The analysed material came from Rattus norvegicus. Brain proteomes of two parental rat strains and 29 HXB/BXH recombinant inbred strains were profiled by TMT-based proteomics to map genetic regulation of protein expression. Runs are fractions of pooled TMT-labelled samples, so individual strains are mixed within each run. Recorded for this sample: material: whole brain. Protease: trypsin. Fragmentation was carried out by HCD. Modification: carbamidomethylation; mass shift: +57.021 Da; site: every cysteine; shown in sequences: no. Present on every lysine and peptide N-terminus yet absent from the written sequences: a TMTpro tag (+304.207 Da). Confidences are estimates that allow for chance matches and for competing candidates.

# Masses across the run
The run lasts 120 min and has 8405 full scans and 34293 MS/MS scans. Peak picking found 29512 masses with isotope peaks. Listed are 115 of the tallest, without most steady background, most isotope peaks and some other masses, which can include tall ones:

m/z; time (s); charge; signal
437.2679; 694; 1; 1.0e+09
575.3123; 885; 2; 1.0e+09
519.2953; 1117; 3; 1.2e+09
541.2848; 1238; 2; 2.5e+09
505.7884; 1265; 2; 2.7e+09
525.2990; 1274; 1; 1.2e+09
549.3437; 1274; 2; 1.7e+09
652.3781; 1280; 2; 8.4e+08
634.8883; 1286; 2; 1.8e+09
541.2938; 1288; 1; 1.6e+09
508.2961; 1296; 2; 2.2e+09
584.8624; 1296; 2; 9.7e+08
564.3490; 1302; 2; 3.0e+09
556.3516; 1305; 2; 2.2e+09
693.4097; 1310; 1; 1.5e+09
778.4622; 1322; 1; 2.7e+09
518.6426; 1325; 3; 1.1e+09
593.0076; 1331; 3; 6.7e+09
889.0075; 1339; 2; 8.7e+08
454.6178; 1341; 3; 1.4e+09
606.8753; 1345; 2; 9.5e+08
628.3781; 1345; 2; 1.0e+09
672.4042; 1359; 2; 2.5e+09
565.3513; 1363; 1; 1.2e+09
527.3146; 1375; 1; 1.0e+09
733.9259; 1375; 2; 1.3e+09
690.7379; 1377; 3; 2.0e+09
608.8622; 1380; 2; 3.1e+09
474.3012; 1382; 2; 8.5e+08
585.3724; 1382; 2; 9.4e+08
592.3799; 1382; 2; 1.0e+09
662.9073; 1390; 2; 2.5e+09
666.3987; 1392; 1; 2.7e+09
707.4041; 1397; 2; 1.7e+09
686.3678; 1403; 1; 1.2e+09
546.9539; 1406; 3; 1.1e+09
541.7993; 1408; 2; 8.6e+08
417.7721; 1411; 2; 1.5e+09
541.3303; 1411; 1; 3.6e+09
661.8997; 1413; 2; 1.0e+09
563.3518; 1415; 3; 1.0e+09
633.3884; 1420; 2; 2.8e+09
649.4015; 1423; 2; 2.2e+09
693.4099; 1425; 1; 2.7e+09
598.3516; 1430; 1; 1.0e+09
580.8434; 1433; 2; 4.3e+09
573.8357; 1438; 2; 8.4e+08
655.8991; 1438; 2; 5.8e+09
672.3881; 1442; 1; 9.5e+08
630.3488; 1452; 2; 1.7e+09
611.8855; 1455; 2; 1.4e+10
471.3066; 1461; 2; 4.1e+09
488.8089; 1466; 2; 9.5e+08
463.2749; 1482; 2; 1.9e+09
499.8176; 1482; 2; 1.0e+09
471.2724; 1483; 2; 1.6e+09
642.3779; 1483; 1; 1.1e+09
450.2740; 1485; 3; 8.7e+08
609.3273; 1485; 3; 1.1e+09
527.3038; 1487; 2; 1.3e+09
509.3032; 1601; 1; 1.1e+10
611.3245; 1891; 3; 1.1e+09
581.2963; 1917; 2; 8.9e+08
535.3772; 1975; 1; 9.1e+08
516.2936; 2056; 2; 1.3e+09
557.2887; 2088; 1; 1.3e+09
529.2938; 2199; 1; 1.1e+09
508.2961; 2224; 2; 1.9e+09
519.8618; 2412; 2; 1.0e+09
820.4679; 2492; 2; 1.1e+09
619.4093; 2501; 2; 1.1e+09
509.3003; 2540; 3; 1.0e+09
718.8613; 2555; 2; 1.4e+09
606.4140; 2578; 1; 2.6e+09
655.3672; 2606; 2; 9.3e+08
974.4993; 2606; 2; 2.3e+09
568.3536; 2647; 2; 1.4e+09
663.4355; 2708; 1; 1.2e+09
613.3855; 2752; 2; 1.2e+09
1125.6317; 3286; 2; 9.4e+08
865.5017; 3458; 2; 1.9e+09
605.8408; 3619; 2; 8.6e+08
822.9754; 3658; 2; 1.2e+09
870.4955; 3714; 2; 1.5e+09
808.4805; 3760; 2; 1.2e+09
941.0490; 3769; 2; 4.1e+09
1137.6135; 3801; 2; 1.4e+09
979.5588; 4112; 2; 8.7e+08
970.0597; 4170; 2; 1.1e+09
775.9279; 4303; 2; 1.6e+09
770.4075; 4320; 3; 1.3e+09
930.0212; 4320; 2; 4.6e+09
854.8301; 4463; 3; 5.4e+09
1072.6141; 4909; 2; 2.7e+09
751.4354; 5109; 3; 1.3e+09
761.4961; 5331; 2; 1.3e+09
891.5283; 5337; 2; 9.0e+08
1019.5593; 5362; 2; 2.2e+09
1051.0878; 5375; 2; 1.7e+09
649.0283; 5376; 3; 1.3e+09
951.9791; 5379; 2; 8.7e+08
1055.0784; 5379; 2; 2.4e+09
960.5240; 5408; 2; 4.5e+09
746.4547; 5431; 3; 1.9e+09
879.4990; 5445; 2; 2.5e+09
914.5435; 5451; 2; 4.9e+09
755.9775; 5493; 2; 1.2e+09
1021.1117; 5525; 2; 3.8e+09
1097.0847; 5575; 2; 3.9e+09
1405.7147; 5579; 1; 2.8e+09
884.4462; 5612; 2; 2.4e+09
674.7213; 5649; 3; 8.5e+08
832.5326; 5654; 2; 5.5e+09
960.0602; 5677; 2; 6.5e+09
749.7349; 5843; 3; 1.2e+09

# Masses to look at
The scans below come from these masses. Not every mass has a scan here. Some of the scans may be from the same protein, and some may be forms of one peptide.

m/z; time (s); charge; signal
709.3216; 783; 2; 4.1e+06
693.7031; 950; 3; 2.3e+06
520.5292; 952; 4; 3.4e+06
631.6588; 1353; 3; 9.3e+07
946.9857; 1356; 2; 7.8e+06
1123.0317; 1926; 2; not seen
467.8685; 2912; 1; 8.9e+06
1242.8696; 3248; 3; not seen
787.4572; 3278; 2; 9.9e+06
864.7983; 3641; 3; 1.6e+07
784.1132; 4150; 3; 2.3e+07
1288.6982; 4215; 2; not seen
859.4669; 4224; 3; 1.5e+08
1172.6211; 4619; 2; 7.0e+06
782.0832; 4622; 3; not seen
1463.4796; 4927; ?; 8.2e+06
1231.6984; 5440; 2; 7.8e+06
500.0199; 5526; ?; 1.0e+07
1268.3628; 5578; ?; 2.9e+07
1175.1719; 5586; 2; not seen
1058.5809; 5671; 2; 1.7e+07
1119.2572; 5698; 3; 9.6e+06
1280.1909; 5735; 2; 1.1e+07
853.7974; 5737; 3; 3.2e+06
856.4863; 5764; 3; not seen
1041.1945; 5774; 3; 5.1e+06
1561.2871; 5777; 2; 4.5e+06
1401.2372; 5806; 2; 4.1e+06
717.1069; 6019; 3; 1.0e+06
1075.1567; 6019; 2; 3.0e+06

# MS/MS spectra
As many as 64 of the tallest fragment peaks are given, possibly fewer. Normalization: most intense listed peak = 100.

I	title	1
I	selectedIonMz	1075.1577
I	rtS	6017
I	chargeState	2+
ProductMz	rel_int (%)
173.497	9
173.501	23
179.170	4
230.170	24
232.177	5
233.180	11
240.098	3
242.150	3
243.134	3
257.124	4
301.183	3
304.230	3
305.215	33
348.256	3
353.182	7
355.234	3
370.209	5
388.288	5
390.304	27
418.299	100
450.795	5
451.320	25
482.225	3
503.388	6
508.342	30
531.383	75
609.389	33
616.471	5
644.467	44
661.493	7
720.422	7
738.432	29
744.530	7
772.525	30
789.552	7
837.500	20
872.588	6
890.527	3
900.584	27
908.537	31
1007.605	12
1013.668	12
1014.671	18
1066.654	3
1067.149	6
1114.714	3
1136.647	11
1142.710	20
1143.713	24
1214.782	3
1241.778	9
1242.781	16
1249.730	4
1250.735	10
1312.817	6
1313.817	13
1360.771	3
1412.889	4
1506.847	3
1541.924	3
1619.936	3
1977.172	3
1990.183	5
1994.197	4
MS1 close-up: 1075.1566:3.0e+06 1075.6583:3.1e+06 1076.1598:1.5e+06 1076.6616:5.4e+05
Peak annotations: b(1) = 418.299, b(2) = 531.383, b(3) = 644.467, y(3) = 609.389, whole tag = 305.215, y(6) = 908.537, y(2) = 508.342, b(4) = 772.525, y(4) = 738.432, a(1) = 390.304, b(5) = 900.584, y(1) = 451.320, b(7)+i = 1143.713, b(7) = 1142.710, y(5) = 837.500, y(7) = 1007.605, b(6) = 1013.668, y(8) = 1136.647, b(8) = 1241.778, a(4) = 744.530, y(4)-H2O = 720.422, parent-NH3²⁺+i = 1067.149, a(2) = 503.388, b(9) = 1312.817, a(5) = 872.588, a(3) = 616.471, LQQ internal = 370.209, y(9) = 1249.730, QQ internal = 257.124, LE internal = 243.134, a(7) = 1114.714, LQ internal = 242.150, LLQ internal = 355.234, parent-NH3²⁺ = 1066.654, y(10)-NH3 = 1360.771, y(6)-H2O = 890.527
First choice: LLLQQLEVAVETGK
How sure: high
Protein: N-alpha-acetyltransferase 25, NatB auxiliary subunit (Naa25, Q6QI44)

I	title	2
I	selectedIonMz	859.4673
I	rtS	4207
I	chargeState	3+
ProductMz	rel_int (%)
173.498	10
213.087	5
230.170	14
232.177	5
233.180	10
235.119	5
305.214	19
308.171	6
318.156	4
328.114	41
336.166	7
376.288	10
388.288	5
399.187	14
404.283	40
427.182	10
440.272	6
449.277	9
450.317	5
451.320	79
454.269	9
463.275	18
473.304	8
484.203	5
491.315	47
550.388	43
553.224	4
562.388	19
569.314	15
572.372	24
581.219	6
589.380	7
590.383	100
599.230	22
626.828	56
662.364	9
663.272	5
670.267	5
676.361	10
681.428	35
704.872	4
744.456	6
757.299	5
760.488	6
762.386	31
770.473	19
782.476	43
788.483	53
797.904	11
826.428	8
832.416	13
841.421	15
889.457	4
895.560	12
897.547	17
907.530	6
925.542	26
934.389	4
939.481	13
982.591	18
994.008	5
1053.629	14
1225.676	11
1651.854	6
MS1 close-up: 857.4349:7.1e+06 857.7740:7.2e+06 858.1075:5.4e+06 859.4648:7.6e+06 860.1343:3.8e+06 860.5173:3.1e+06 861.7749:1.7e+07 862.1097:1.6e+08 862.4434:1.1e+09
Peak annotations: b(3) = 590.383, y(1) = 451.320, b(9)²⁺ = 626.828, b(5) = 788.483, b(2) = 491.315, y(4) = 782.476, y(2) = 550.388, PDD internal = 328.114, b(1) = 404.283, y(3) = 681.428, b(12)²⁺ = 762.386, b(6) = 925.542, b(3)-H2O = 572.372, PDDVGD internal = 599.230, a(3) = 562.388, b(5)-H2O = 770.473, whole tag = 305.214, b(6)²⁺ = 463.275, y(6) = 982.591, a(6) = 897.547, b(8)²⁺ = 569.314, b(14)²⁺ = 841.421, y(7) = 1053.629, b(14)-H2O²⁺ = 832.416, b(16)-H2O²⁺ = 939.481, y(5) = 895.560, y(9) = 1225.676, b(13)²⁺ = 797.904, b(10)²⁺ = 676.361, a(1) = 376.288, PDDV internal = 427.182, b(6)-H2O²⁺ = 454.269, y(13)²⁺ = 826.428, b(2)-H2O = 473.304, PTH internal = 336.166, y(13) = 1651.854, a(5) = 760.488, b(6)-H2O = 907.530, HP internal = 235.119, PTHPDD internal = 663.272, PDDVG internal = 484.203, PD internal = 213.087, y(16)²⁺ = 994.008, b(11)²⁺ = 704.872, PTH-H2O internal = 318.156
First choice: VSVPTHPDDVGDASLTMVK
How sure: high
Protein: Versican core protein (Fragments) (Vcan, Q9ERB4)

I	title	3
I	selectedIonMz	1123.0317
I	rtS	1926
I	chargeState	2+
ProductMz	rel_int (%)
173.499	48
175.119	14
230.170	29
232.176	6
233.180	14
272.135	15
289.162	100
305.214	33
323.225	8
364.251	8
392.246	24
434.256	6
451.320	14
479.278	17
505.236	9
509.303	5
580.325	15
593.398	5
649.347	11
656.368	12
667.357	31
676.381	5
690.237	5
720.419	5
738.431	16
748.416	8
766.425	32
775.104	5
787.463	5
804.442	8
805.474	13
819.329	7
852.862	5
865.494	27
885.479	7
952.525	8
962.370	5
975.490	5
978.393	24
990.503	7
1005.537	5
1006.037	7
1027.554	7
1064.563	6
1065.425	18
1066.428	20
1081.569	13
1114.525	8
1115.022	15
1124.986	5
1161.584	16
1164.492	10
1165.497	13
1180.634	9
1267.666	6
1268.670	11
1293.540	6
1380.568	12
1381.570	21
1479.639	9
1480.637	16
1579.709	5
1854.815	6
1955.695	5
Peak annotations: y(2) = 289.162, whole tag = 305.214, b(5) = 766.425, b(4) = 667.357, b(6) = 865.494, b(1) = 392.246, y(8) = 978.393, y(9)+i = 1066.428, y(9) = 1065.425, b(2) = 479.278, a(5) = 738.431, y(13)+i = 1480.637, y(2)-NH3 = 272.135, parent-NH3²⁺+i = 1115.022, b(3) = 580.325, y(1) = 175.119, b(8) = 1081.569, y(10)+i = 1165.497, y(12) = 1380.568, b(4)-H2O = 649.347, y(10) = 1164.492, y(4) = 505.236, y(13) = 1479.639, b(9) = 1180.634, a(1) = 364.251, b(5)-H2O = 748.416, parent-NH3²⁺ = 1114.525, b(7) = 952.525, y(11) = 1293.540, b(10) = 1267.666, PSCETD internal = 690.237
First choice: SSTSVVSEVSPSCETDNR
How sure: high
Protein: Golgin A3 (Golga3, D3ZLD5)

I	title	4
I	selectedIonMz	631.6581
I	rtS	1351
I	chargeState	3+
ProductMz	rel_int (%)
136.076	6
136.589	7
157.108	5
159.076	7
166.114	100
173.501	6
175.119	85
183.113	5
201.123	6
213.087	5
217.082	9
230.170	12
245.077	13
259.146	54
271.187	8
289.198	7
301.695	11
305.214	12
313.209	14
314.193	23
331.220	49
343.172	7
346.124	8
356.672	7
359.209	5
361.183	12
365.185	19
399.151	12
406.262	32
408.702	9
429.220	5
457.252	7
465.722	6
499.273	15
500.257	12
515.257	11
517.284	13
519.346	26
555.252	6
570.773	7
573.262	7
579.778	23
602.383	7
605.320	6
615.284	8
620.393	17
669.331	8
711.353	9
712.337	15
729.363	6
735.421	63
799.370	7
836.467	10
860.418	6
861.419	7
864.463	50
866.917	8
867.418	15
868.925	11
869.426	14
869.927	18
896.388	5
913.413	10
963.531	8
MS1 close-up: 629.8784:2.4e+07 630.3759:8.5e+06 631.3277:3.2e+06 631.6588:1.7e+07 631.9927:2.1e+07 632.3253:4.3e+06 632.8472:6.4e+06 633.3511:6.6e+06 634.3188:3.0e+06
Peak annotations: y(2)²⁺ = 166.114, y(1) = 175.119, b(4) = 735.421, y(4)²⁺ = 259.146, b(5) = 864.463, y(2) = 331.220, b(1) = 406.262, b(2) = 519.346, y(2)-NH3 = 314.193, y(10)²⁺ = 579.778, y(6)²⁺ = 365.185, b(3) = 620.393, y(4)-H2O = 499.273, y(6)-NH3 = 712.337, y(2)-H2O = 313.209, DE internal = 245.077, y(4) = 517.284, PDAD internal = 399.151, y(4)-NH3 = 500.257, whole tag = 305.214, y(9)²⁺ = 515.257, y(8)-NH3 = 913.413, a(5) = 836.467, y(7)²⁺ = 408.702, y(6)-H2O = 711.353, TD internal = 217.082, y(5)-NH3 = 615.284, TDE internal = 346.124, b(6) = 963.531, y(7)-NH3 = 799.370, y(6)-NH3²⁺ = 356.672, y(10)-H2O²⁺ = 570.773, ADR internal = 343.172, b(3)-H2O = 602.383, y(6) = 729.363, PDADR internal = 555.252, y(8)²⁺ = 465.722, PD internal = 213.087, y(3)-NH3 = 429.220, y(1)-H2O = 157.108
First choice: TLTDEVNSPDADRR
How sure: high
Protein: SWI/SNF related, matrix associated, actin dependent regulator of chromatin, subfamily c, member 2 (Smarcc2, D4A510)

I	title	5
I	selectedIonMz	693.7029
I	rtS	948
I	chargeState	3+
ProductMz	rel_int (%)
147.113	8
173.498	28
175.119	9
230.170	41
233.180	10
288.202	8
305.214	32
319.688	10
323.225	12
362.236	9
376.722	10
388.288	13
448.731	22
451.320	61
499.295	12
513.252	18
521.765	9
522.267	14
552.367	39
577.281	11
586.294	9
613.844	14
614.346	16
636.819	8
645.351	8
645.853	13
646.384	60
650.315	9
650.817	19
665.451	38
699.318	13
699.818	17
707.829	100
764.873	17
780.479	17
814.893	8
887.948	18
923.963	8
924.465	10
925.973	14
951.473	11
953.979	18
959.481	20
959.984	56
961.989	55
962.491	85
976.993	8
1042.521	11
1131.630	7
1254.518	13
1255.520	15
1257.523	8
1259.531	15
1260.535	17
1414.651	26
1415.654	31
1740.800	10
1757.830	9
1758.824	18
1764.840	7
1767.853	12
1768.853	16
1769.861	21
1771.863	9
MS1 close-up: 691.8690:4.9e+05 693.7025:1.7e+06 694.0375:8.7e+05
Peak annotations: b(9)²⁺ = 707.829, y(1) = 451.320, y(2) = 552.367, y(3) = 665.451, whole tag = 305.214, b(9)+i = 1415.654, b(9) = 1414.651, b(5)-NH3²⁺ = 448.731, b(6)-NH3²⁺ = 513.252, y(4) = 780.479, b(9)-NH3²⁺+i = 699.818, b(9)-NH3²⁺ = 699.318, b(2) = 499.295, b(6) = 1042.521, b(7)-NH3²⁺ = 577.281, b(3)-NH3²⁺ = 319.688, b(6)²⁺ = 521.765, b(1) = 362.236, b(8)²⁺ = 650.315, b(11)²⁺ = 814.893
First choice: GHREEEQEDLTK
How sure: high
Protein: SWI/SNF related, matrix associated, actin dependent regulator of chromatin, subfamily c, member 2 (Smarcc2, D4A510)

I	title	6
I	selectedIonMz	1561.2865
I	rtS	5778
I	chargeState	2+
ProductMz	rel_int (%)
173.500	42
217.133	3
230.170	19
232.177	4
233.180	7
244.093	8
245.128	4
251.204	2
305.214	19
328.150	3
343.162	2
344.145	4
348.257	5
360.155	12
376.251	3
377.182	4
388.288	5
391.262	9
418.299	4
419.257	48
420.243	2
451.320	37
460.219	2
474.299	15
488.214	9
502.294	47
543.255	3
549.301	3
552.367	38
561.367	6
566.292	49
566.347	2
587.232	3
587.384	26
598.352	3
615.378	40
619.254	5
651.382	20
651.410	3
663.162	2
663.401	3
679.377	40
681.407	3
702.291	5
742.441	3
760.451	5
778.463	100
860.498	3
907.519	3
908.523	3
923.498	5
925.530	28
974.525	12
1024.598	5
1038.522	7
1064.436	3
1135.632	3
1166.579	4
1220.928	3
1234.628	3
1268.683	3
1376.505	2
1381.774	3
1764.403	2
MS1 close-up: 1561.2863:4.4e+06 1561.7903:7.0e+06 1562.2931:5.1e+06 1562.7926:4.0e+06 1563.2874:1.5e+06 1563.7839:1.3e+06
Peak annotations: y(4) = 778.463, b(2) = 566.292, b(1) = 419.257, b(2)-CH4SO = 502.294, b(3)-CH4SO = 615.378, b(3) = 679.377, y(2) = 552.367, y(1) = 451.320, y(5) = 925.530, a(3) = 651.382, whole tag = 305.214, PFD internal = 360.155, b(6)-CH4SO = 974.525, PFDQ internal = 488.214, a(1) = 391.262, DQ internal = 244.093, b(6) = 1038.522, y(4)-H2O = 760.451, y(6) = 1024.598, PFDQM internal = 619.254, b(5) = 923.498, b(7) = 1166.579, IDD internal = 344.145, PF internal = 245.128, y(3) = 681.407, PET internal = 328.150, y(7)-H2O = 1135.632, y(3)-H2O = 663.401, PF-CO internal = 217.133, y(5)-H2O = 907.519, DLN internal = 343.162
First choice: NM[Oxidation]IPFDQMTIDDLNEVFPETK
How sure: high
Protein: ATP synthase peripheral stalk subunit d, mitochondrial (Atp5pd, P31399)

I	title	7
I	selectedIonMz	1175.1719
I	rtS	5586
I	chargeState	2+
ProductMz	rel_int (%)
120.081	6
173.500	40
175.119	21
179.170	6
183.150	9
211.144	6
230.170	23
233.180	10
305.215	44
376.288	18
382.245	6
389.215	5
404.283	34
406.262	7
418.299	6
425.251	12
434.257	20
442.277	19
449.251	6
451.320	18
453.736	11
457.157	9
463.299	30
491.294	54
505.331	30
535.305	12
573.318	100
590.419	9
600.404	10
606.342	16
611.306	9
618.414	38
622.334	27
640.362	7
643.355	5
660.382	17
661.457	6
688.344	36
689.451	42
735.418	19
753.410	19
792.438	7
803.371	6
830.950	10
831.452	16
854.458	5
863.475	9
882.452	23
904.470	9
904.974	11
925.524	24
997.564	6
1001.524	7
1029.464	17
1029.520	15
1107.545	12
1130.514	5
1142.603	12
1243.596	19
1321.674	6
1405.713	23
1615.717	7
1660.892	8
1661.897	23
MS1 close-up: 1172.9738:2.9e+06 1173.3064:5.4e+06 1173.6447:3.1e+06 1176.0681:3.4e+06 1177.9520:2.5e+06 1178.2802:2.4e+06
Peak annotations: whole tag = 305.215, b(4) = 689.451, b(3) = 618.414, b(1) = 404.283, b(2) = 505.331, y(9) = 925.524, y(1) = 175.119, a(1) = 376.288, y(6) = 660.382, y(16)²⁺+i = 831.452, b(3)-H2O = 600.404, y(16)²⁺ = 830.950, a(3) = 590.419, y(16) = 1660.892, y(4)-NH3 = 449.251, a(4) = 661.457, y(6)-NH3 = 643.355, PPPP internal = 389.215
First choice: VTLAPPWNGLAPPAPPPPPR
How sure: fairly high
Protein: Isoform 4 of Ras/Rap GTPase-activating protein SynGAP (Syngap1, Q9QUH6-4) (or a close relative)
Likely also present: WMLGAEDLTPEDDMPIGR [z=2] - y(4) = 442.277, y(5) = 573.318, b(2) = 622.334, y(6) = 688.344, b(3) = 735.418, b(4) = 792.438, y(7) = 803.371, b(5) = 863.475, y(9) = 1029.464, b(7) = 1107.545, y(10) = 1130.514, y(11) = 1243.596, b(9) = 1321.674, y(15) = 1615.717

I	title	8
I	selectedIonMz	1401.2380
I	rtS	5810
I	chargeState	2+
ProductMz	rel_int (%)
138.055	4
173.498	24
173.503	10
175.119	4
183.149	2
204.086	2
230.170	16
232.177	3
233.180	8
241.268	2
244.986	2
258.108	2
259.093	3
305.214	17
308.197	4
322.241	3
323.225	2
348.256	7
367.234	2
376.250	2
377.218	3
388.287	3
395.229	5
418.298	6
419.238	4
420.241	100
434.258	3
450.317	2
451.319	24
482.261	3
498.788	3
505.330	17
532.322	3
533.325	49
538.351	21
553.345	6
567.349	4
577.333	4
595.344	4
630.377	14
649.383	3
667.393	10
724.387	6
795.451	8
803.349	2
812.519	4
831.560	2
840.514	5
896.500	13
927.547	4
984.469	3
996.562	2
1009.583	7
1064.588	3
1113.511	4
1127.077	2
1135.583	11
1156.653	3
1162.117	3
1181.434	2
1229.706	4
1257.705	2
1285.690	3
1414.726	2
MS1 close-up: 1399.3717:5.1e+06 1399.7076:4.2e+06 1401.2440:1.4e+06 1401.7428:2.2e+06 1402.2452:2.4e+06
Peak annotations: b(1) = 420.241, b(2) = 533.325, y(1) = 451.319, y(2) = 538.351, a(2) = 505.330, whole tag = 305.214, b(3) = 630.377, y(5) = 896.500, y(3) = 667.393, y(4) = 795.451, y(6) = 1009.583, PPLS internal = 395.229, b(5) = 840.514, b(6) = 927.547, LPP internal = 308.197, PPLSSL internal = 595.344, a(5) = 812.519, y(7) = 1156.653, y(3)-H2O = 649.383, EE internal = 259.093, PPLSS internal = 482.261, y(8) = 1285.690, y(9) = 1414.726, QE internal = 258.108, b(7)-H2O = 996.562
First choice: DLPPLSSLEMEEFLTQESK
How sure: high
Protein: Plexin C1 (Plxnc1, A0A8I5ZKT8)

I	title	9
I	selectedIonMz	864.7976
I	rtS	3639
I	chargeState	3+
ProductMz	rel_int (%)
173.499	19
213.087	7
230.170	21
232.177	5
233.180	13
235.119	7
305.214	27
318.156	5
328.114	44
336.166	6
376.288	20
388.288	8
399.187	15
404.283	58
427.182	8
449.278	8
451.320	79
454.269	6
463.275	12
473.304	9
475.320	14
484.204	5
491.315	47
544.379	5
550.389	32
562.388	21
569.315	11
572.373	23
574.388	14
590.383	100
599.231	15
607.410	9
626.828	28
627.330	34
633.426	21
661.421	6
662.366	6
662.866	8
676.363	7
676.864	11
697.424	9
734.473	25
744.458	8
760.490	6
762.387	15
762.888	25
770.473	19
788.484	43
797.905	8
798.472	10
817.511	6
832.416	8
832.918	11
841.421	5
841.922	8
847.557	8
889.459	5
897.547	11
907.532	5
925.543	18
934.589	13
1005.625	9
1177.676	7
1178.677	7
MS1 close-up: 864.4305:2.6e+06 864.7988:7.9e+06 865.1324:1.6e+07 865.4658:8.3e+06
Against scan 2, this peptide measures about 15.99 Da heavier. Recurring here: that scan's b(8)²⁺, b(9)²⁺, b(10)²⁺, b(12)²⁺, b(13)²⁺, b(14)²⁺, y(1) and y(2). Moved by the same mass: scan 2's y(3) to 697.424, y(4) to 798.472.
Peak annotations: b(3) = 590.383, y(1) = 451.320, b(1) = 404.283, b(2) = 491.315, PDD internal = 328.114, b(5) = 788.484, b(9)²⁺+i = 627.330, y(2) = 550.389, b(9)²⁺ = 626.828, whole tag = 305.214, y(4)-CH4SO = 734.473, b(12)²⁺+i = 762.888, b(3)-H2O = 572.373, y(3)-CH4SO = 633.426, a(3) = 562.388, a(1) = 376.288, b(5)-H2O = 770.473, b(6) = 925.543, PDDVGD internal = 599.231, b(12)²⁺ = 762.387, y(6)-CH4SO = 934.589, b(6)²⁺ = 463.275, b(8)²⁺ = 569.315, a(6) = 897.547, b(10)²⁺+i = 676.864, b(14)-H2O²⁺+i = 832.918, y(4) = 798.472, b(2)-H2O = 473.304, y(7)-CH4SO = 1005.625, y(3) = 697.424, b(14)²⁺+i = 841.922, b(14)-H2O²⁺ = 832.416, b(13)²⁺ = 797.905, y(10)-NH3²⁺+i = 662.866, PDDV internal = 427.182, y(5)-CH4SO = 847.557, PD internal = 213.087, y(9)-CH4SO+i = 1178.677, b(10)²⁺ = 676.363, y(9)-CH4SO = 1177.676, HP internal = 235.119, b(6)-H2O²⁺ = 454.269, PTH internal = 336.166, a(5) = 760.490, y(10)-NH3²⁺ = 662.366, PTH-H2O internal = 318.156, b(6)-H2O = 907.532, PDDVG internal = 484.204, b(14)²⁺ = 841.421
First choice: VSVPTHPDDVGDASLTM[Oxidation]VK
How sure: high
Protein: Versican core protein (Fragments) (Vcan, Q9ERB4)

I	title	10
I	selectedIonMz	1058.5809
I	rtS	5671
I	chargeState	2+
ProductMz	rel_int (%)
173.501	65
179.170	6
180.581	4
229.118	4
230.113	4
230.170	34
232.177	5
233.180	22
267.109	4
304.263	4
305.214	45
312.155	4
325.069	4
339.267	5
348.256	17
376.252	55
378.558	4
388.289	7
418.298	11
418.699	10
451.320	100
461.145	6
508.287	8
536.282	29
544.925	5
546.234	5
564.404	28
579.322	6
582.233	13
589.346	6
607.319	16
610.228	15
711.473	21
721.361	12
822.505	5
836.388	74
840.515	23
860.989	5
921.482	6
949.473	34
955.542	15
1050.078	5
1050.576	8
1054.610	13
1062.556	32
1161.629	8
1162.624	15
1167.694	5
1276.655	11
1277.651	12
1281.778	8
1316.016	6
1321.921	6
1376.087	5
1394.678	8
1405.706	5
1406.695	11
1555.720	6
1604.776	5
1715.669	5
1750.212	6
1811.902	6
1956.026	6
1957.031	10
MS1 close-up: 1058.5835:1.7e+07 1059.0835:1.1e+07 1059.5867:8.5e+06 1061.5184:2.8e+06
Peak annotations: y(1) = 451.320, b(5) = 836.388, b(1) = 376.252, whole tag = 305.214, b(6) = 949.473, b(7) = 1062.556, b(2) = 536.282, y(2) = 564.404, y(4) = 840.515, y(3) = 711.473, a(1) = 348.256, b(3) = 607.319, y(5) = 955.542, y(6) = 1054.610, b(4) = 721.361, b(9)+i = 1277.651, b(9) = 1276.655, parent-NH3²⁺+i = 1050.576, a(2) = 508.287, b(8) = 1161.629, CAND internal = 461.145, a(6) = 921.482, a(3) = 579.322, y(7) = 1167.694, y(4)-H2O = 822.505, b(10) = 1405.706, parent-NH3²⁺ = 1050.078, DL internal = 229.118
First choice: ACANDLLVDEFLK
How sure: high
Protein: mitogen-activated protein kinase kinase kinase (Map3k5, A0A8I6AEL0)

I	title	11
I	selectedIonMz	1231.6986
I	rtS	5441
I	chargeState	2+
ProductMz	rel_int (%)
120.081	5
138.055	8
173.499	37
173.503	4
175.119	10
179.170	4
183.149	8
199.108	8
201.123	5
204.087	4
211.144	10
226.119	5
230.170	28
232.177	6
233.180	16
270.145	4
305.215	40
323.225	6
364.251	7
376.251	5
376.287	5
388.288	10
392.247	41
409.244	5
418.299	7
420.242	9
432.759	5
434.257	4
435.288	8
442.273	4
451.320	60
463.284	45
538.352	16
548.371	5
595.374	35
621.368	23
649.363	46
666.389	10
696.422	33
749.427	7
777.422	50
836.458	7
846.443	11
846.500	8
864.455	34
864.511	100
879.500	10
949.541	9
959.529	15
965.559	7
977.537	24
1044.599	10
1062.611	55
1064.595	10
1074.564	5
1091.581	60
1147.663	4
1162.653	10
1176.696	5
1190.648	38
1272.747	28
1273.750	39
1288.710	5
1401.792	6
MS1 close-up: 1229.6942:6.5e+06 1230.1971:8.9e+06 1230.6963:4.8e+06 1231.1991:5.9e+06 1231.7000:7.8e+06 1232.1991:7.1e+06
Peak annotations: y(6) = 864.511, b(7) = 1091.581, y(1) = 451.320, y(8) = 1062.611, b(4) = 777.422, b(3) = 649.363, b(2) = 463.284, b(1) = 392.247, whole tag = 305.215, y(10)+i = 1273.750, b(8) = 1190.648, y(3) = 595.374, b(5) = 864.455, y(4) = 696.422, y(10) = 1272.747, b(6) = 977.537, a(3) = 621.368, y(2) = 538.352, b(6)-H2O = 959.529, b(5)-H2O = 846.443, a(8) = 1162.653, PL internal = 211.144, y(8)-H2O = 1044.599, a(6) = 949.541, PT internal = 199.108, y(6)-H2O = 846.500, PL-CO internal = 183.149, a(2) = 435.288, a(5) = 836.458, a(4) = 749.427, a(1) = 364.251, y(7) = 965.559, b(7)-NH3 = 1074.564, SL internal = 201.123, PLPT internal = 409.244, TPA internal = 270.145
First choice: SAWQSLNVPLPTPATGSK
How sure: high
Protein: Double zinc ribbon and ankyrin repeat-containing protein 1 (Dzank1, D4A039)

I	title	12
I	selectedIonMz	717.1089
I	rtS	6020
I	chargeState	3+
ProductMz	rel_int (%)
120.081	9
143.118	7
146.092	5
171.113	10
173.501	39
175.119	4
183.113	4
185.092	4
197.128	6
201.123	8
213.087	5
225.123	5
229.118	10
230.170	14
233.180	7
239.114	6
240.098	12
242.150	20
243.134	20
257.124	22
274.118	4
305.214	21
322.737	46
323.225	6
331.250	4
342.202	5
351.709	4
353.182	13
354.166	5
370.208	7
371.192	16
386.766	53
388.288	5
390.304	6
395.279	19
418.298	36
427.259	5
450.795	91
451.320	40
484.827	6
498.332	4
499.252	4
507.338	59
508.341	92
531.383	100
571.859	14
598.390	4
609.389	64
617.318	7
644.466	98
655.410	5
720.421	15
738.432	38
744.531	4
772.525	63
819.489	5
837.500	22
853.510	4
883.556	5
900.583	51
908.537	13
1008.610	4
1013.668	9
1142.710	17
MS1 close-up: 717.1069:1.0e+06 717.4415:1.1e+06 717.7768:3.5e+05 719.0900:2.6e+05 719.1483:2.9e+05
Same neutral mass as scan 1, in a different charge state and at about the same time. The peaks in common include that scan's b(6), b(7), y(1), y(2), y(3), y(4), y(5) and y(6).
Peak annotations: b(2) = 531.383, b(3) = 644.466, y(2) = 508.341, y(3) = 609.389, b(4) = 772.525, b(5) = 900.583, y(1) = 451.320, y(4) = 738.432, b(1) = 418.298, y(5) = 837.500, QQ internal = 257.124, whole tag = 305.214, LE internal = 243.134, LQ internal = 242.150, b(7) = 1142.710, QLE internal = 371.192, y(4)-H2O = 720.421, QLE-H2O internal = 353.182, y(6) = 908.537, EV internal = 229.118, VA internal = 171.113, b(6) = 1013.668, EV-CO internal = 201.123, VA-CO internal = 143.118, LQQ internal = 370.208, a(1) = 390.304, y(5)-H2O = 819.489, b(5)-NH3 = 883.556, LE-H2O internal = 225.123, LEV internal = 342.202, a(4) = 744.531, QQLE internal = 499.252
First choice: LLLQQLEVAVETGK
How sure: high
Protein: N-alpha-acetyltransferase 25, NatB auxiliary subunit (Naa25, Q6QI44)

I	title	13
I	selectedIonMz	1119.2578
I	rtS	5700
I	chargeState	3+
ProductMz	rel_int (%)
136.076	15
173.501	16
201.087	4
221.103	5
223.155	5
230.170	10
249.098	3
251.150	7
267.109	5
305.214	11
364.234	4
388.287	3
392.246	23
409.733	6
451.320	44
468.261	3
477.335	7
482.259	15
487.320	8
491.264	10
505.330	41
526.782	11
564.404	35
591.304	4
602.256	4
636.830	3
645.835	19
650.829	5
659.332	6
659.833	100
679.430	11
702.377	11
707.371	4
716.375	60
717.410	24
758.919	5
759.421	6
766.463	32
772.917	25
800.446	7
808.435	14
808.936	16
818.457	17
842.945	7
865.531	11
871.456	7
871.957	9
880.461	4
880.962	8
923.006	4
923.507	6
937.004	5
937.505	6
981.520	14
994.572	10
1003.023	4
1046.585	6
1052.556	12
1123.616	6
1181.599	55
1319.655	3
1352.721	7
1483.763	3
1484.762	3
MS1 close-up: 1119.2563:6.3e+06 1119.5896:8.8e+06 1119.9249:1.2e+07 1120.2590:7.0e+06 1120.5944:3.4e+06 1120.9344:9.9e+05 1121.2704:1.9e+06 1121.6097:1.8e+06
Peak annotations: b(9)²⁺ = 659.833, b(10)²⁺ = 716.375, b(8) = 1181.599, y(1) = 451.320, b(2) = 505.330, y(2) = 564.404, y(4) = 766.463, b(11)²⁺ = 772.917, b(4) = 717.410, b(1) = 392.246, b(5) = 818.457, b(12)²⁺+i = 808.936, Y immonium = 136.076, b(6) = 981.520, b(12)²⁺ = 808.435, b(7) = 1052.556, y(3) = 679.430, whole tag = 305.214, y(5) = 865.531, y(6) = 994.572, b(14)-H2O²⁺+i = 871.957, b(14)²⁺+i = 880.962, b(2)-H2O = 487.320, b(14)-H2O²⁺ = 871.456, b(5)-H2O = 800.446, a(2) = 477.335, HL internal = 251.150, y(9) = 1352.721, b(13)-H2O²⁺ = 842.945, b(15)²⁺+i = 937.505, y(7) = 1123.616, HL-CO internal = 223.155, b(9)-H2O²⁺ = 650.829, b(15)²⁺ = 937.004, EH internal = 267.109, b(14)²⁺ = 880.461, b(10)-H2O²⁺ = 707.371, HLI internal = 364.234, AE internal = 201.087, y(10)+i = 1484.762, EH-H2O internal = 249.098, y(10) = 1483.763
First choice: SIPDTYAEHLIASGLMTQEEVSDIK
How sure: high
Protein: 2-oxoadipate dehydrogenase complex component E1 (Dhtkd1, Q4KLP0)

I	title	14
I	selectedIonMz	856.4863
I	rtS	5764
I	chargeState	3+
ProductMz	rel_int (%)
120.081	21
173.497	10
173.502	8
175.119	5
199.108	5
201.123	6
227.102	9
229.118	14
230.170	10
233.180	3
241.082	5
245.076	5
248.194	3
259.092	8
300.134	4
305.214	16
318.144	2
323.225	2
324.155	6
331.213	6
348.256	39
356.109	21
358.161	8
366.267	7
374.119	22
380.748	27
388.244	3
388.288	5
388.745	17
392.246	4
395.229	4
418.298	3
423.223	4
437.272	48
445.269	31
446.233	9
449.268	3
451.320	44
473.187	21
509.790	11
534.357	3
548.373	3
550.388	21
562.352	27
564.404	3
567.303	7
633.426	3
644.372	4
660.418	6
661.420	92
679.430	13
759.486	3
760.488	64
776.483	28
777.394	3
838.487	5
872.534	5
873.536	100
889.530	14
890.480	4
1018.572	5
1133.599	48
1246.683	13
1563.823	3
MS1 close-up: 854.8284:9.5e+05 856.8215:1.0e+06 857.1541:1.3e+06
Peak annotations: y(5) = 873.536, b(4) = 661.420, b(5) = 760.488, b(8) = 1133.599, y(5)²⁺ = 437.272, y(1) = 451.320, y(4) = 776.483, b(3) = 562.352, EED internal = 374.119, EED-H2O internal = 356.109, F immonium = 120.081, VEED internal = 473.187, y(2) = 550.388, y(4)²⁺ = 388.745, whole tag = 305.214, b(6) = 889.530, VE internal = 229.118, b(9) = 1246.683, y(3) = 679.430, PE internal = 227.102, VEE internal = 358.161, EE internal = 259.092, y(3)-H2O²⁺ = 331.213, VE-CO internal = 201.123, PPE internal = 324.155, b(7) = 1018.572, ED internal = 245.076, EE-H2O internal = 241.082, PE-CO internal = 199.108, b(1) = 392.246, PPEV internal = 423.223, a(4) = 633.426, a(3) = 534.357, b(12)-H2O = 1563.823, b(2) = 449.268
First choice: SGLVVEEDLFSTLPPEVK
How sure: high
Protein: Volume-regulated anion channel subunit LRRC8A (Lrrc8a, Q4V8I7)

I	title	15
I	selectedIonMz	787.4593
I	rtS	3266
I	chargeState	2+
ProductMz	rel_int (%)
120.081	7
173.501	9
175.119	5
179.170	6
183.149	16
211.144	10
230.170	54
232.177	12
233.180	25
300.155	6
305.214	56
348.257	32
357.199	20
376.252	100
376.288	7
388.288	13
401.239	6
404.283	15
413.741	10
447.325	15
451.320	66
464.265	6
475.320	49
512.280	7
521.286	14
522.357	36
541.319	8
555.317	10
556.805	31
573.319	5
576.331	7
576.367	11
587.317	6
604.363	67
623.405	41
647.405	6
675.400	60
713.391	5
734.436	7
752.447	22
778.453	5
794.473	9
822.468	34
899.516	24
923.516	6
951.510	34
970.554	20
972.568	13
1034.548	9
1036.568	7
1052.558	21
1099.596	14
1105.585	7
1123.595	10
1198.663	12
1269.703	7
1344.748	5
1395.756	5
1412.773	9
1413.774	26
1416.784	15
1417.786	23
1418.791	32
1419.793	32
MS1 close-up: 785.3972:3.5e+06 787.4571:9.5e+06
Peak annotations: b(1) = 376.252, b(3) = 604.363, y(1) = 451.320, b(4) = 675.400, whole tag = 305.214, b(2) = 475.320, y(3) = 623.405, y(2) = 522.357, b(6) = 951.510, b(5) = 822.468, a(1) = 348.257, y(5) = 899.516, y(4) = 752.447, b(7) = 1052.558, y(6) = 970.554, a(2) = 447.325, y(7) = 1099.596, y(8) = 1198.663, a(3) = 576.367, b(8) = 1123.595, a(5) = 794.473, b(7)-H2O = 1034.548, F immonium = 120.081, b(8)-H2O = 1105.585, y(4)-H2O = 734.436, a(6) = 923.516, a(4) = 647.405, VEA internal = 300.155, parent-H2O²⁺ = 778.453
First choice: AVEAFETAK
How sure: high
Protein: Sorbitol dehydrogenase (Sord, P27867)

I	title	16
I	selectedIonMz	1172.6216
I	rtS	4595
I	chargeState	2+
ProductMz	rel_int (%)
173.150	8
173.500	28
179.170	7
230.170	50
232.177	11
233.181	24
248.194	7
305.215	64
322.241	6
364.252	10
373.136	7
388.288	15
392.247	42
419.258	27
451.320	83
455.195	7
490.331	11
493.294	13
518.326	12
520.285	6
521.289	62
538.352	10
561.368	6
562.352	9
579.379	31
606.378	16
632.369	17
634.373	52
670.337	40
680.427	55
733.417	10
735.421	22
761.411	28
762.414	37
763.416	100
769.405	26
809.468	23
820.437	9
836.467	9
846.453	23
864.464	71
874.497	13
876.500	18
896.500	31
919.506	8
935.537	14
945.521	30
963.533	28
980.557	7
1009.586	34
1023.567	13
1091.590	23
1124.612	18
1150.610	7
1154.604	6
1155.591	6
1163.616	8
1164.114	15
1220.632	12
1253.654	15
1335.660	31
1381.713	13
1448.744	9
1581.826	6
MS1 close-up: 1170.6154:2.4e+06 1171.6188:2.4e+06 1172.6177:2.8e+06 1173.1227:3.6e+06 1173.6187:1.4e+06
Peak annotations: b(4) = 763.416, y(1) = 451.320, b(5) = 864.464, whole tag = 305.215, b(2) = 521.289, y(3) = 680.427, b(3) = 634.373, b(1) = 392.247, y(6) = 1009.586, y(5) = 896.500, b(9) = 1335.660, y(2) = 579.379, b(6)-H2O = 945.521, b(6) = 963.533, y(4) = 809.468, b(7) = 1091.590, b(5)-H2O = 846.453, a(4) = 735.421, y(7) = 1124.612, a(3) = 606.378, parent-NH3²⁺ = 1164.114, y(8) = 1253.654, a(6) = 935.537, y(9) = 1381.713, a(2) = 493.294, b(8) = 1220.632, a(1) = 364.252, b(10) = 1448.744, y(2)-NH3 = 562.352, a(5) = 836.467, parent-H2O²⁺ = 1163.616, QED internal = 373.136, y(11) = 1581.826, y(2)-H2O = 561.368
First choice: SELETVQEDLSETQK
How sure: high
Protein: Golgin A3 (Golga3, D3ZLD5)

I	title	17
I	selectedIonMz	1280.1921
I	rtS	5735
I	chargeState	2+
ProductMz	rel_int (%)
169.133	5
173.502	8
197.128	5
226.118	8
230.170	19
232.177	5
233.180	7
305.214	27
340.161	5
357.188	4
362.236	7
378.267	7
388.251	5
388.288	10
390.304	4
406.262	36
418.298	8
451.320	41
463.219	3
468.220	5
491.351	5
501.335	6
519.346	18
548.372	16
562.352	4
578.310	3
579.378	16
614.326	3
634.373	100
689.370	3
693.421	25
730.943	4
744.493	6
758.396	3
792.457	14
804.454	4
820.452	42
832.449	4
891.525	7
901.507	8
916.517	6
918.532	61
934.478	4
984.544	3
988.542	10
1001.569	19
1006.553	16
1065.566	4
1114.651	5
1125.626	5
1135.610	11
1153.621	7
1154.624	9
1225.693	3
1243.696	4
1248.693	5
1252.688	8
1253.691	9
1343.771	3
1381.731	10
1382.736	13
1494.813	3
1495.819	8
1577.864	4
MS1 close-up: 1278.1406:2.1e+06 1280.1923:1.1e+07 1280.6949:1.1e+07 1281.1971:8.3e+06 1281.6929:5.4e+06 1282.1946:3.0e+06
Peak annotations: b(3) = 634.373, y(5) = 918.532, b(4) = 820.452, y(1) = 451.320, b(1) = 406.262, whole tag = 305.214, y(3) = 693.421, y(6)-CH4SO = 1001.569, b(2) = 519.346, b(6) = 1006.553, y(2) = 579.378, a(4) = 792.457, b(9)+i = 1382.736, b(7)-H2O = 1135.610, b(6)-H2O = 988.542, b(9) = 1381.731, b(8)+i = 1253.691, b(7)+i = 1154.624, b(5)-H2O = 901.507, PQ internal = 226.118, b(8) = 1252.688, a(1) = 378.267, b(7) = 1153.621, b(2)-H2O = 501.335, PQN internal = 340.161, a(2) = 491.351, y(7)-CH4SO = 1114.651, a(7) = 1125.626, PQNQ internal = 468.220, y(6) = 1065.566, y(8)-CH4SO = 1243.696, y(4)-NH3 = 804.454, y(2)-NH3 = 562.352, b(10) = 1494.813, SFVE internal = 463.219
First choice: TIDWVSFVEIM[Oxidation]PQNQK
How sure: high
Protein: ATP synthase peripheral stalk subunit d, mitochondrial (Atp5pd, P31399)

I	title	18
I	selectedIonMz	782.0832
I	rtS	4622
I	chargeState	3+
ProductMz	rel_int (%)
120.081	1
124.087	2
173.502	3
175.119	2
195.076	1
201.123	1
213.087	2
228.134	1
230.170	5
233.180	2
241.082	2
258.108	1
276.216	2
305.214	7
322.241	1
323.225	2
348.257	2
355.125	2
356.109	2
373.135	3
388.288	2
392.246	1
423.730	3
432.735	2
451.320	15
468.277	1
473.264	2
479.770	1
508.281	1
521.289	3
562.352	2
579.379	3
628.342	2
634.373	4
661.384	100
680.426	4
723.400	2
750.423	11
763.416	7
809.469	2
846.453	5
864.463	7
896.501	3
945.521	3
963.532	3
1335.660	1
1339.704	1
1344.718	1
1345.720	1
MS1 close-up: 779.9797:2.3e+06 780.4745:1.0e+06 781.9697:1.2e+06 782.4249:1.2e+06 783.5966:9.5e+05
Same neutral mass as scan 16, in a different charge state and at about the same time. The peaks in common include that scan's b(5), b(6), b(9), y(1), y(2), y(3), y(4) and y(5).
Peak annotations: y(1) = 451.320, b(5) = 864.463, whole tag = 305.214, b(4) = 763.416, b(5)-H2O = 846.453, b(3) = 634.373, y(3) = 680.426, y(2) = 579.379, b(6) = 963.532, QED internal = 373.135, b(2) = 521.289, y(5) = 896.501, b(6)-H2O = 945.521, QED-H2O internal = 355.125, y(2)-NH3 = 562.352, y(4) = 809.469, b(1) = 392.246, b(9) = 1335.660
First choice: SELETVQEDLSETQK
How sure: high
Protein: Golgin A3 (Golga3, D3ZLD5)

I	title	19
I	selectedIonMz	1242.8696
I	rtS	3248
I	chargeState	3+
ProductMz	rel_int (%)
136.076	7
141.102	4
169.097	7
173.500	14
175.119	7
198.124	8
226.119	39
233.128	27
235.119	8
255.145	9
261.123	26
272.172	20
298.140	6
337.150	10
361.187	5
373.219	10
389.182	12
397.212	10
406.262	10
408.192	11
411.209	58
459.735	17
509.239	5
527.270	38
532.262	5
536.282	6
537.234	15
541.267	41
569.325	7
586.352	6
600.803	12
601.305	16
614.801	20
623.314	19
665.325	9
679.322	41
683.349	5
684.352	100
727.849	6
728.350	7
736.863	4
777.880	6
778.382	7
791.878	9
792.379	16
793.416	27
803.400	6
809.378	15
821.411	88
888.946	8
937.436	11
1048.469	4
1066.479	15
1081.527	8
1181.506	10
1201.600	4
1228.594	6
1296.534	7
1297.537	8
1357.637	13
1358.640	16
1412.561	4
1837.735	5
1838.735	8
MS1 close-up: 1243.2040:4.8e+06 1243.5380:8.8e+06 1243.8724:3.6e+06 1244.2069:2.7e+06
Peak annotations: b(3) = 684.352, b(4) = 821.411, b(4)²⁺ = 411.209, b(8)²⁺ = 679.322, b(6)²⁺ = 541.267, PQ internal = 226.119, a(4) = 793.416, PY-CO internal = 233.128, PY internal = 261.123, b(7)²⁺ = 614.801, y(2) = 272.172, y(5) = 623.314, b(5)²⁺ = 459.735, b(8)+i = 1358.640, b(10)²⁺+i = 792.379, y(9) = 1066.479, y(7) = 809.378, PYFE internal = 537.234, b(8) = 1357.637, PQY internal = 389.182, y(8) = 937.436, PYF internal = 408.192, y(10) = 1181.506, y(3) = 373.219, b(1) = 406.262, y(2)-NH3 = 255.145, b(10)²⁺ = 791.878, y(16)+i = 1838.735, b(6) = 1081.527, HP internal = 235.119, PQ-CO internal = 198.124, y(11)+i = 1297.537, PA internal = 169.097, y(1) = 175.119, b(9)²⁺+i = 728.350, b(2) = 569.325, y(11) = 1296.534, Y immonium = 136.076, b(7) = 1228.594, b(4)-H2O = 803.400, y(4) = 536.282, b(9)²⁺ = 727.849, PAE internal = 298.140, b(6)-H2O²⁺ = 532.262, y(16) = 1837.735, y(9)-H2O = 1048.469, PA-CO internal = 141.102
First choice: TYDHPYFEPQYGSPAEEDDDEQGESYTPR
How sure: high
Protein: MAP kinase-activating death domain protein (Madd, O08873)

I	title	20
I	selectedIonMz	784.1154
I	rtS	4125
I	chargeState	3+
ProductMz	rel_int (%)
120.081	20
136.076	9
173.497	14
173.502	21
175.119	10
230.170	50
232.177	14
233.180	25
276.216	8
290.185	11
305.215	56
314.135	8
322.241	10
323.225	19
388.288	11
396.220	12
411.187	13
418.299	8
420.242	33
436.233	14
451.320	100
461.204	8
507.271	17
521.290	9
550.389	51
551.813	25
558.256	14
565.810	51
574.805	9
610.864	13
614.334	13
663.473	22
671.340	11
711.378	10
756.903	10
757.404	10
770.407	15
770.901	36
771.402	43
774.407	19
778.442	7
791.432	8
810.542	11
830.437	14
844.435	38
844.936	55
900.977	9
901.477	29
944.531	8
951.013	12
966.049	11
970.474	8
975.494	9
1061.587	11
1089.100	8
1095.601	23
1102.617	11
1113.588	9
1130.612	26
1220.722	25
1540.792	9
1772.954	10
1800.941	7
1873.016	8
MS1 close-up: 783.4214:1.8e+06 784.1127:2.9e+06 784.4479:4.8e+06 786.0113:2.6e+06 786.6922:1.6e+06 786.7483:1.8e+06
Peak annotations: y(1) = 451.320, whole tag = 305.215, b(12)²⁺+i = 844.936, y(2) = 550.389, b(7)²⁺ = 565.810, b(11)²⁺+i = 771.402, b(12)²⁺ = 844.435, b(11)²⁺ = 770.901, b(1) = 420.242, b(7) = 1130.612, y(8) = 1220.722, y(3) = 663.473, F immonium = 120.081, b(4)-NH3 = 774.407, PPSEF internal = 558.256, b(5)-NH3²⁺ = 436.233, EPPS internal = 411.187, y(8)²⁺ = 610.864, b(8)²⁺ = 614.334, b(4)²⁺ = 396.220, a(7) = 1102.617, PPSEFI internal = 671.340, y(14)²⁺ = 966.049, y(4) = 810.542, a(13) = 1772.954, b(13)²⁺ = 900.977, b(2) = 521.290, b(7)-NH3 = 1113.588, b(11) = 1540.792, PSEF internal = 461.204, PSE internal = 314.135, b(4) = 791.432, b(13) = 1800.941, parent-NH3³⁺ = 778.442
First choice: DTNRPLEPPSEFIVK
How sure: high
Protein: Cadherin 11 (Cdh11, F1MAH6)

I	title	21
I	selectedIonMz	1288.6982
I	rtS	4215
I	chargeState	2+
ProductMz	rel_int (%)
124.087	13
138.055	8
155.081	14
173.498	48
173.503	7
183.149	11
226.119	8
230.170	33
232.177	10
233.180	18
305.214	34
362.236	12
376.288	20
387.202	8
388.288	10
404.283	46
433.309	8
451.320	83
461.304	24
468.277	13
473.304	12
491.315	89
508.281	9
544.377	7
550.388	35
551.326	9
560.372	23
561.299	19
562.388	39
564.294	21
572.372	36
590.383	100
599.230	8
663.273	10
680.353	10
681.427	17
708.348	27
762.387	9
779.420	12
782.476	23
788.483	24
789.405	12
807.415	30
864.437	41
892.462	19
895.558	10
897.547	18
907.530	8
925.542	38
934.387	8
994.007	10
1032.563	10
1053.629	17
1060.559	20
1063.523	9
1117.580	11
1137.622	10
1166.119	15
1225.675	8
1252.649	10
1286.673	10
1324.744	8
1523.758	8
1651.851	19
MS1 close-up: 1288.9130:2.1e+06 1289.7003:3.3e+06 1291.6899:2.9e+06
The same neutral mass as scan 2, at another charge and at about the same time. Shared peaks include that scan's y(2), y(3), y(4), y(5), y(7), y(9), y(13) and y(16)²⁺.
Peak annotations: b(3) = 590.383, b(2) = 491.315, y(1) = 451.320, b(1) = 404.283, a(3) = 562.388, b(6) = 925.542, b(3)-H2O = 572.372, y(2) = 550.388, whole tag = 305.214, b(5) = 788.483, y(4) = 782.476, a(1) = 376.288, y(13) = 1651.851, a(6) = 897.547, y(3) = 681.427, y(7) = 1053.629, b(2)-H2O = 473.304, y(5) = 895.558, b(8) = 1137.622, y(16)²⁺ = 994.007, b(9) = 1252.649, PTHPDD internal = 663.273, b(12)²⁺ = 762.387, y(10) = 1324.744, b(12) = 1523.758, y(9) = 1225.675, PDDVGD internal = 599.230, y(1)-H2O = 433.309, b(6)-H2O = 907.530
First choice: VSVPTHPDDVGDASLTMVK
How sure: high
Protein: Versican core protein (Fragments) (Vcan, Q9ERB4)

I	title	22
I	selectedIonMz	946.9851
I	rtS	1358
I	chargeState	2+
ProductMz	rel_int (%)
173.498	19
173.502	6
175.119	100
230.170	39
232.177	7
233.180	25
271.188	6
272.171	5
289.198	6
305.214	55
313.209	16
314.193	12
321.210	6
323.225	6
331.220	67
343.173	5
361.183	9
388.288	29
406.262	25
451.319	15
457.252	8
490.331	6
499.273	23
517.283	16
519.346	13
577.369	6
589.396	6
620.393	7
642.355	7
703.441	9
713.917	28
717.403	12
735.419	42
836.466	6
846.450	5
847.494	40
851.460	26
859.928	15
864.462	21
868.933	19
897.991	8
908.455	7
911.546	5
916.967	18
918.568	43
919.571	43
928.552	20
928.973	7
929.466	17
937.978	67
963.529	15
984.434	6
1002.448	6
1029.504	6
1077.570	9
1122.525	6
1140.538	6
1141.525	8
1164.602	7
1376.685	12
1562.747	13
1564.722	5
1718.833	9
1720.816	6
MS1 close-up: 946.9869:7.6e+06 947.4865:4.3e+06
Same neutral mass as scan 4, in a different charge state and at about the same time. Shared peaks include scan 4's b(2), b(3), b(4), b(5), b(6), y(1), y(2) and y(4).
Peak annotations: y(1) = 175.119, parent-H2O²⁺ = 937.978, y(2) = 331.220, whole tag = 305.214, b(4) = 735.419, b(1) = 406.262, y(4)-H2O = 499.273, b(5) = 864.462, y(2)-H2O = 313.209, y(4) = 517.283, b(13)²⁺ = 859.928, b(6) = 963.529, b(12) = 1562.747, b(2) = 519.346, y(2)-NH3 = 314.193, b(10) = 1376.685, b(4)-H2O = 717.403, b(13) = 1718.833, b(7) = 1077.570, y(10)-NH3 = 1141.525, b(8) = 1164.602, b(3) = 620.393, y(10)-H2O = 1140.538, a(5) = 836.466, y(9) = 1029.504, b(5)-H2O = 846.450, ADR internal = 343.173
First choice: TLTDEVNSPDADRR
How sure: high
Protein: SWI/SNF related, matrix associated, actin dependent regulator of chromatin, subfamily c, member 2 (Smarcc2, D4A510)

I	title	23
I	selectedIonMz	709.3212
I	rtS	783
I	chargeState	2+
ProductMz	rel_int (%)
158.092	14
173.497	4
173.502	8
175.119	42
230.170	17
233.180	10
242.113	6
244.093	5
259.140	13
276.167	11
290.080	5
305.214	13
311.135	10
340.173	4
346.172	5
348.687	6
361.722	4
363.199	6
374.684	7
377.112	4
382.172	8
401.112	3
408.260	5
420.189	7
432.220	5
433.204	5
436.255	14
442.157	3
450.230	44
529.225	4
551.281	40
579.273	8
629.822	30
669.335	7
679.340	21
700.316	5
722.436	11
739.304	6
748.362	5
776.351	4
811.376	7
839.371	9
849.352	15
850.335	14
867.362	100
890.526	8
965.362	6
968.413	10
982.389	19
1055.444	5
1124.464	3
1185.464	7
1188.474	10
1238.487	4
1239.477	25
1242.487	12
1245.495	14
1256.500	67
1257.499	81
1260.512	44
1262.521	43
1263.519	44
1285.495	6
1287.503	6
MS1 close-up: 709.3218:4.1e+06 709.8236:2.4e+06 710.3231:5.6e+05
Peak annotations: y(7) = 867.362, y(4) = 450.230, y(1) = 175.119, b(2) = 551.281, b(3) = 679.340, y(8) = 982.389, y(7)-H2O = 849.352, y(1)-NH3 = 158.092, b(1) = 436.255, y(7)-NH3 = 850.335, y(2)-NH3 = 259.140, whole tag = 305.214, y(2) = 276.167, b(5) = 968.413, b(4) = 839.371, y(5) = 579.273, a(4) = 811.376, y(3) = 363.199, y(6) = 739.304, y(8)-NH3 = 965.362, b(6) = 1055.444, DQ internal = 244.093, a(1) = 408.260, CE internal = 290.080, parent-H2O²⁺ = 700.316, y(3)-NH3 = 346.172, y(4)-H2O = 432.220, y(4)-NH3 = 433.204, CES internal = 377.112, b(7)-H2O = 1124.464
First choice: MDQCESSTR
How sure: high
Protein: Amyloid beta precursor like protein 1 (Aplp1, A6J9X4)

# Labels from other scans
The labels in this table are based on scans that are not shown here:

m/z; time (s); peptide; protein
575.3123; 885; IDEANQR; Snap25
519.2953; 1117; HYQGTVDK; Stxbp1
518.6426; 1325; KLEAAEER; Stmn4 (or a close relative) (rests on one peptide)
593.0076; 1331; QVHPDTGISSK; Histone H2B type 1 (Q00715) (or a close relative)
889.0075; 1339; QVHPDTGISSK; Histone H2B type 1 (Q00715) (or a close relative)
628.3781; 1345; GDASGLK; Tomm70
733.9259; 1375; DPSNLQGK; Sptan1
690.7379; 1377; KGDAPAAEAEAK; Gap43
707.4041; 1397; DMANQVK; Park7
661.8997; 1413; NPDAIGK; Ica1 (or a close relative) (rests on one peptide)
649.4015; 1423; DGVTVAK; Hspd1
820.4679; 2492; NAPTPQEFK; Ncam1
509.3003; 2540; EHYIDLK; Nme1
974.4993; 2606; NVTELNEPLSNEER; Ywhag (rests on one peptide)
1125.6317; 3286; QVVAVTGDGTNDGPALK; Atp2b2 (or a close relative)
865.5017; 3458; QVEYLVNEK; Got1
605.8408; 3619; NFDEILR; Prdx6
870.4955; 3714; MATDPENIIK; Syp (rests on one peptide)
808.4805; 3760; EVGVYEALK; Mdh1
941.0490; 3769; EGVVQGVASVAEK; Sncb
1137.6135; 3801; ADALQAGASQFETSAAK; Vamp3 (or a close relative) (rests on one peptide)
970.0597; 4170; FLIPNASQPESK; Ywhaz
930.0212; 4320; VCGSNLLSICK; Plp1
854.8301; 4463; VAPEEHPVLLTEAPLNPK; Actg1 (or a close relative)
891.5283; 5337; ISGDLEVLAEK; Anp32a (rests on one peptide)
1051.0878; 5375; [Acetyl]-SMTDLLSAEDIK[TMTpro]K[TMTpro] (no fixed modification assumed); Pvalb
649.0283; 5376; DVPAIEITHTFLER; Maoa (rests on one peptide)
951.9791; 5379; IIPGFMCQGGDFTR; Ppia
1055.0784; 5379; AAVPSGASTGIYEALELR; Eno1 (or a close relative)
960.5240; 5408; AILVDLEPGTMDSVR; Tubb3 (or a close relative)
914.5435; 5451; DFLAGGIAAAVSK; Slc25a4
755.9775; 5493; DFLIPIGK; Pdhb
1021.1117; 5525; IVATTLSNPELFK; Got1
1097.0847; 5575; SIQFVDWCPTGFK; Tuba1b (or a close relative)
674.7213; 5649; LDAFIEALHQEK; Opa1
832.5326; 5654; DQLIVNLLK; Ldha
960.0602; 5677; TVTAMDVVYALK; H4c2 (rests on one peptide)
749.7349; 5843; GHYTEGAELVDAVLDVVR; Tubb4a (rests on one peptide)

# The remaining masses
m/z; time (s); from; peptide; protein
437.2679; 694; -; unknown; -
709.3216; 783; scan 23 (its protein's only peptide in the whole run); MDQCESSTR; Aplp1 (rests on one peptide)
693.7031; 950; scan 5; GHREEEQEDLTK; Smarcc2
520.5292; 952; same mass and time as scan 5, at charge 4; GHREEEQEDLTK; Smarcc2
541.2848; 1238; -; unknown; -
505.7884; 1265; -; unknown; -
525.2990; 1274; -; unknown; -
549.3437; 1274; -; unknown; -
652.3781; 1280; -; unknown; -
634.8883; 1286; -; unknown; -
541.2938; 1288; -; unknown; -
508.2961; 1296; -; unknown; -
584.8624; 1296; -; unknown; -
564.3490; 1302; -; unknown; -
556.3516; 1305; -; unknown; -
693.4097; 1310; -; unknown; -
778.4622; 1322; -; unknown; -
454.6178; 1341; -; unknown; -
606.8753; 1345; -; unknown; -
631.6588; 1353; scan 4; TLTDEVNSPDADRR; Smarcc2
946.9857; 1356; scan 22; TLTDEVNSPDADRR; Smarcc2
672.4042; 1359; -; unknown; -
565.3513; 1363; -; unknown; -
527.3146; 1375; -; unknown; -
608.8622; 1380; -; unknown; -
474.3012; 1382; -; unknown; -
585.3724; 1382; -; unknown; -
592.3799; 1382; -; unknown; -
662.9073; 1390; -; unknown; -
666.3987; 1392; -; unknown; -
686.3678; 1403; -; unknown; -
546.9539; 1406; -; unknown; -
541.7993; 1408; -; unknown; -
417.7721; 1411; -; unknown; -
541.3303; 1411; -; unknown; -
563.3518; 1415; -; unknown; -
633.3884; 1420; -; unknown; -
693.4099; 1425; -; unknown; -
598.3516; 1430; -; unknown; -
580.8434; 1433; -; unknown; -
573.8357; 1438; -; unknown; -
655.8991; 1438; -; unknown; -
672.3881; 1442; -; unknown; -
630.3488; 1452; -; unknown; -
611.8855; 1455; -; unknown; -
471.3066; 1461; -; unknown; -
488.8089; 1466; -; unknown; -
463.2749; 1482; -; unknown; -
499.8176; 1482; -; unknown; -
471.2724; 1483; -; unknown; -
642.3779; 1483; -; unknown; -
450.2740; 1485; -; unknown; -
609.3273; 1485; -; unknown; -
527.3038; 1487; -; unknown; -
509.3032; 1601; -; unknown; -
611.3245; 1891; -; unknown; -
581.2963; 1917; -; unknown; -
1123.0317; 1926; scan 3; SSTSVVSEVSPSCETDNR; Golga3
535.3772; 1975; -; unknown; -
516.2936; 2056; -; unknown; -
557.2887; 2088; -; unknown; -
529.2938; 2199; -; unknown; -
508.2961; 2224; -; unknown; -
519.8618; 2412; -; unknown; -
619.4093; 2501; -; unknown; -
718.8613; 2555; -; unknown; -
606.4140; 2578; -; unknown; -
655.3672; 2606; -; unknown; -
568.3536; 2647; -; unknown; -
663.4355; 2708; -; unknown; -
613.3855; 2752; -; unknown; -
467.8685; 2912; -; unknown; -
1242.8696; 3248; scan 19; TYDHPYFEPQYGSPAEEDDDEQGESYTPR; Madd
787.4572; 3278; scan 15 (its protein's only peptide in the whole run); AVEAFETAK; Sord (rests on one peptide)
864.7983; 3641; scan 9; VSVPTHPDDVGDASLTM[Oxidation]VK; Vcan
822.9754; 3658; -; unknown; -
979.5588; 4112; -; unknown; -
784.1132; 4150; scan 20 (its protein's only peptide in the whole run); DTNRPLEPPSEFIVK; Cdh11 (rests on one peptide)
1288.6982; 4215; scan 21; VSVPTHPDDVGDASLTMVK; Vcan
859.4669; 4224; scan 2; VSVPTHPDDVGDASLTMVK; Vcan
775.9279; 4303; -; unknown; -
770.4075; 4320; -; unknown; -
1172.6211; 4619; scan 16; SELETVQEDLSETQK; Golga3
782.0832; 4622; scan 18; SELETVQEDLSETQK; Golga3
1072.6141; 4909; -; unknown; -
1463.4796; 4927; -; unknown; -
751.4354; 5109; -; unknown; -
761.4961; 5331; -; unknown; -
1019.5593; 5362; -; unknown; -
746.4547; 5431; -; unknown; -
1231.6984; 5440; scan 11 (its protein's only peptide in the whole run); SAWQSLNVPLPTPATGSK; Dzank1 (rests on one peptide)
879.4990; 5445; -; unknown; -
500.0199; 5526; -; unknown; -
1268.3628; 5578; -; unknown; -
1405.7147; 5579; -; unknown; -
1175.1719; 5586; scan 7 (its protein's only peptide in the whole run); VTLAPPWNGLAPPAPPPPPR; Syngap1 (or a close relative) (rests on one peptide)
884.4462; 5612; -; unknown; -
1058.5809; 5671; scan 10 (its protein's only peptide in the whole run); ACANDLLVDEFLK; Map3k5 (rests on one peptide)
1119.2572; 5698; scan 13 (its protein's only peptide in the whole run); SIPDTYAEHLIASGLMTQEEVSDIK; Dhtkd1 (rests on one peptide)
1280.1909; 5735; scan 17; TIDWVSFVEIM[Oxidation]PQNQK; Atp5pd
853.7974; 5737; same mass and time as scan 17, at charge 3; TIDWVSFVEIM[Oxidation]PQNQK; Atp5pd
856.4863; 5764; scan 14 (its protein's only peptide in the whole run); SGLVVEEDLFSTLPPEVK; Lrrc8a (rests on one peptide)
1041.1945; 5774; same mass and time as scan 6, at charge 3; NM[Oxidation]IPFDQMTIDDLNEVFPETK; Atp5pd
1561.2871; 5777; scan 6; NM[Oxidation]IPFDQMTIDDLNEVFPETK; Atp5pd
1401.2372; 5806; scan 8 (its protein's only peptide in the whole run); DLPPLSSLEMEEFLTQESK; Plxnc1 (rests on one peptide)
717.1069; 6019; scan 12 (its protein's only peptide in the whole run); LLLQQLEVAVETGK; Naa25 (rests on one peptide)
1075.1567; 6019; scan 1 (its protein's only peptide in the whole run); LLLQQLEVAVETGK; Naa25 (rests on one peptide)

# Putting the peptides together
- Scans 3, 16 and 18: 2 peptides of Golgin A3 (Golga3, D3ZLD5). These scans cover residues 276-293 and 1326-1340 of its 1487 residues.
- Scans 4, 5 and 22: 2 peptides of SWI/SNF related, matrix associated, actin dependent regulator of chromatin, subfamily c, member 2 (Smarcc2, D4A510). These scans cover residues 276-289 and 330-341 of its 1247 residues.
- Scans 6 and 17: 2 peptides of ATP synthase peripheral stalk subunit d, mitochondrial (Atp5pd, P31399). These scans cover residues 10-25 and 124-144 of its 161 residues.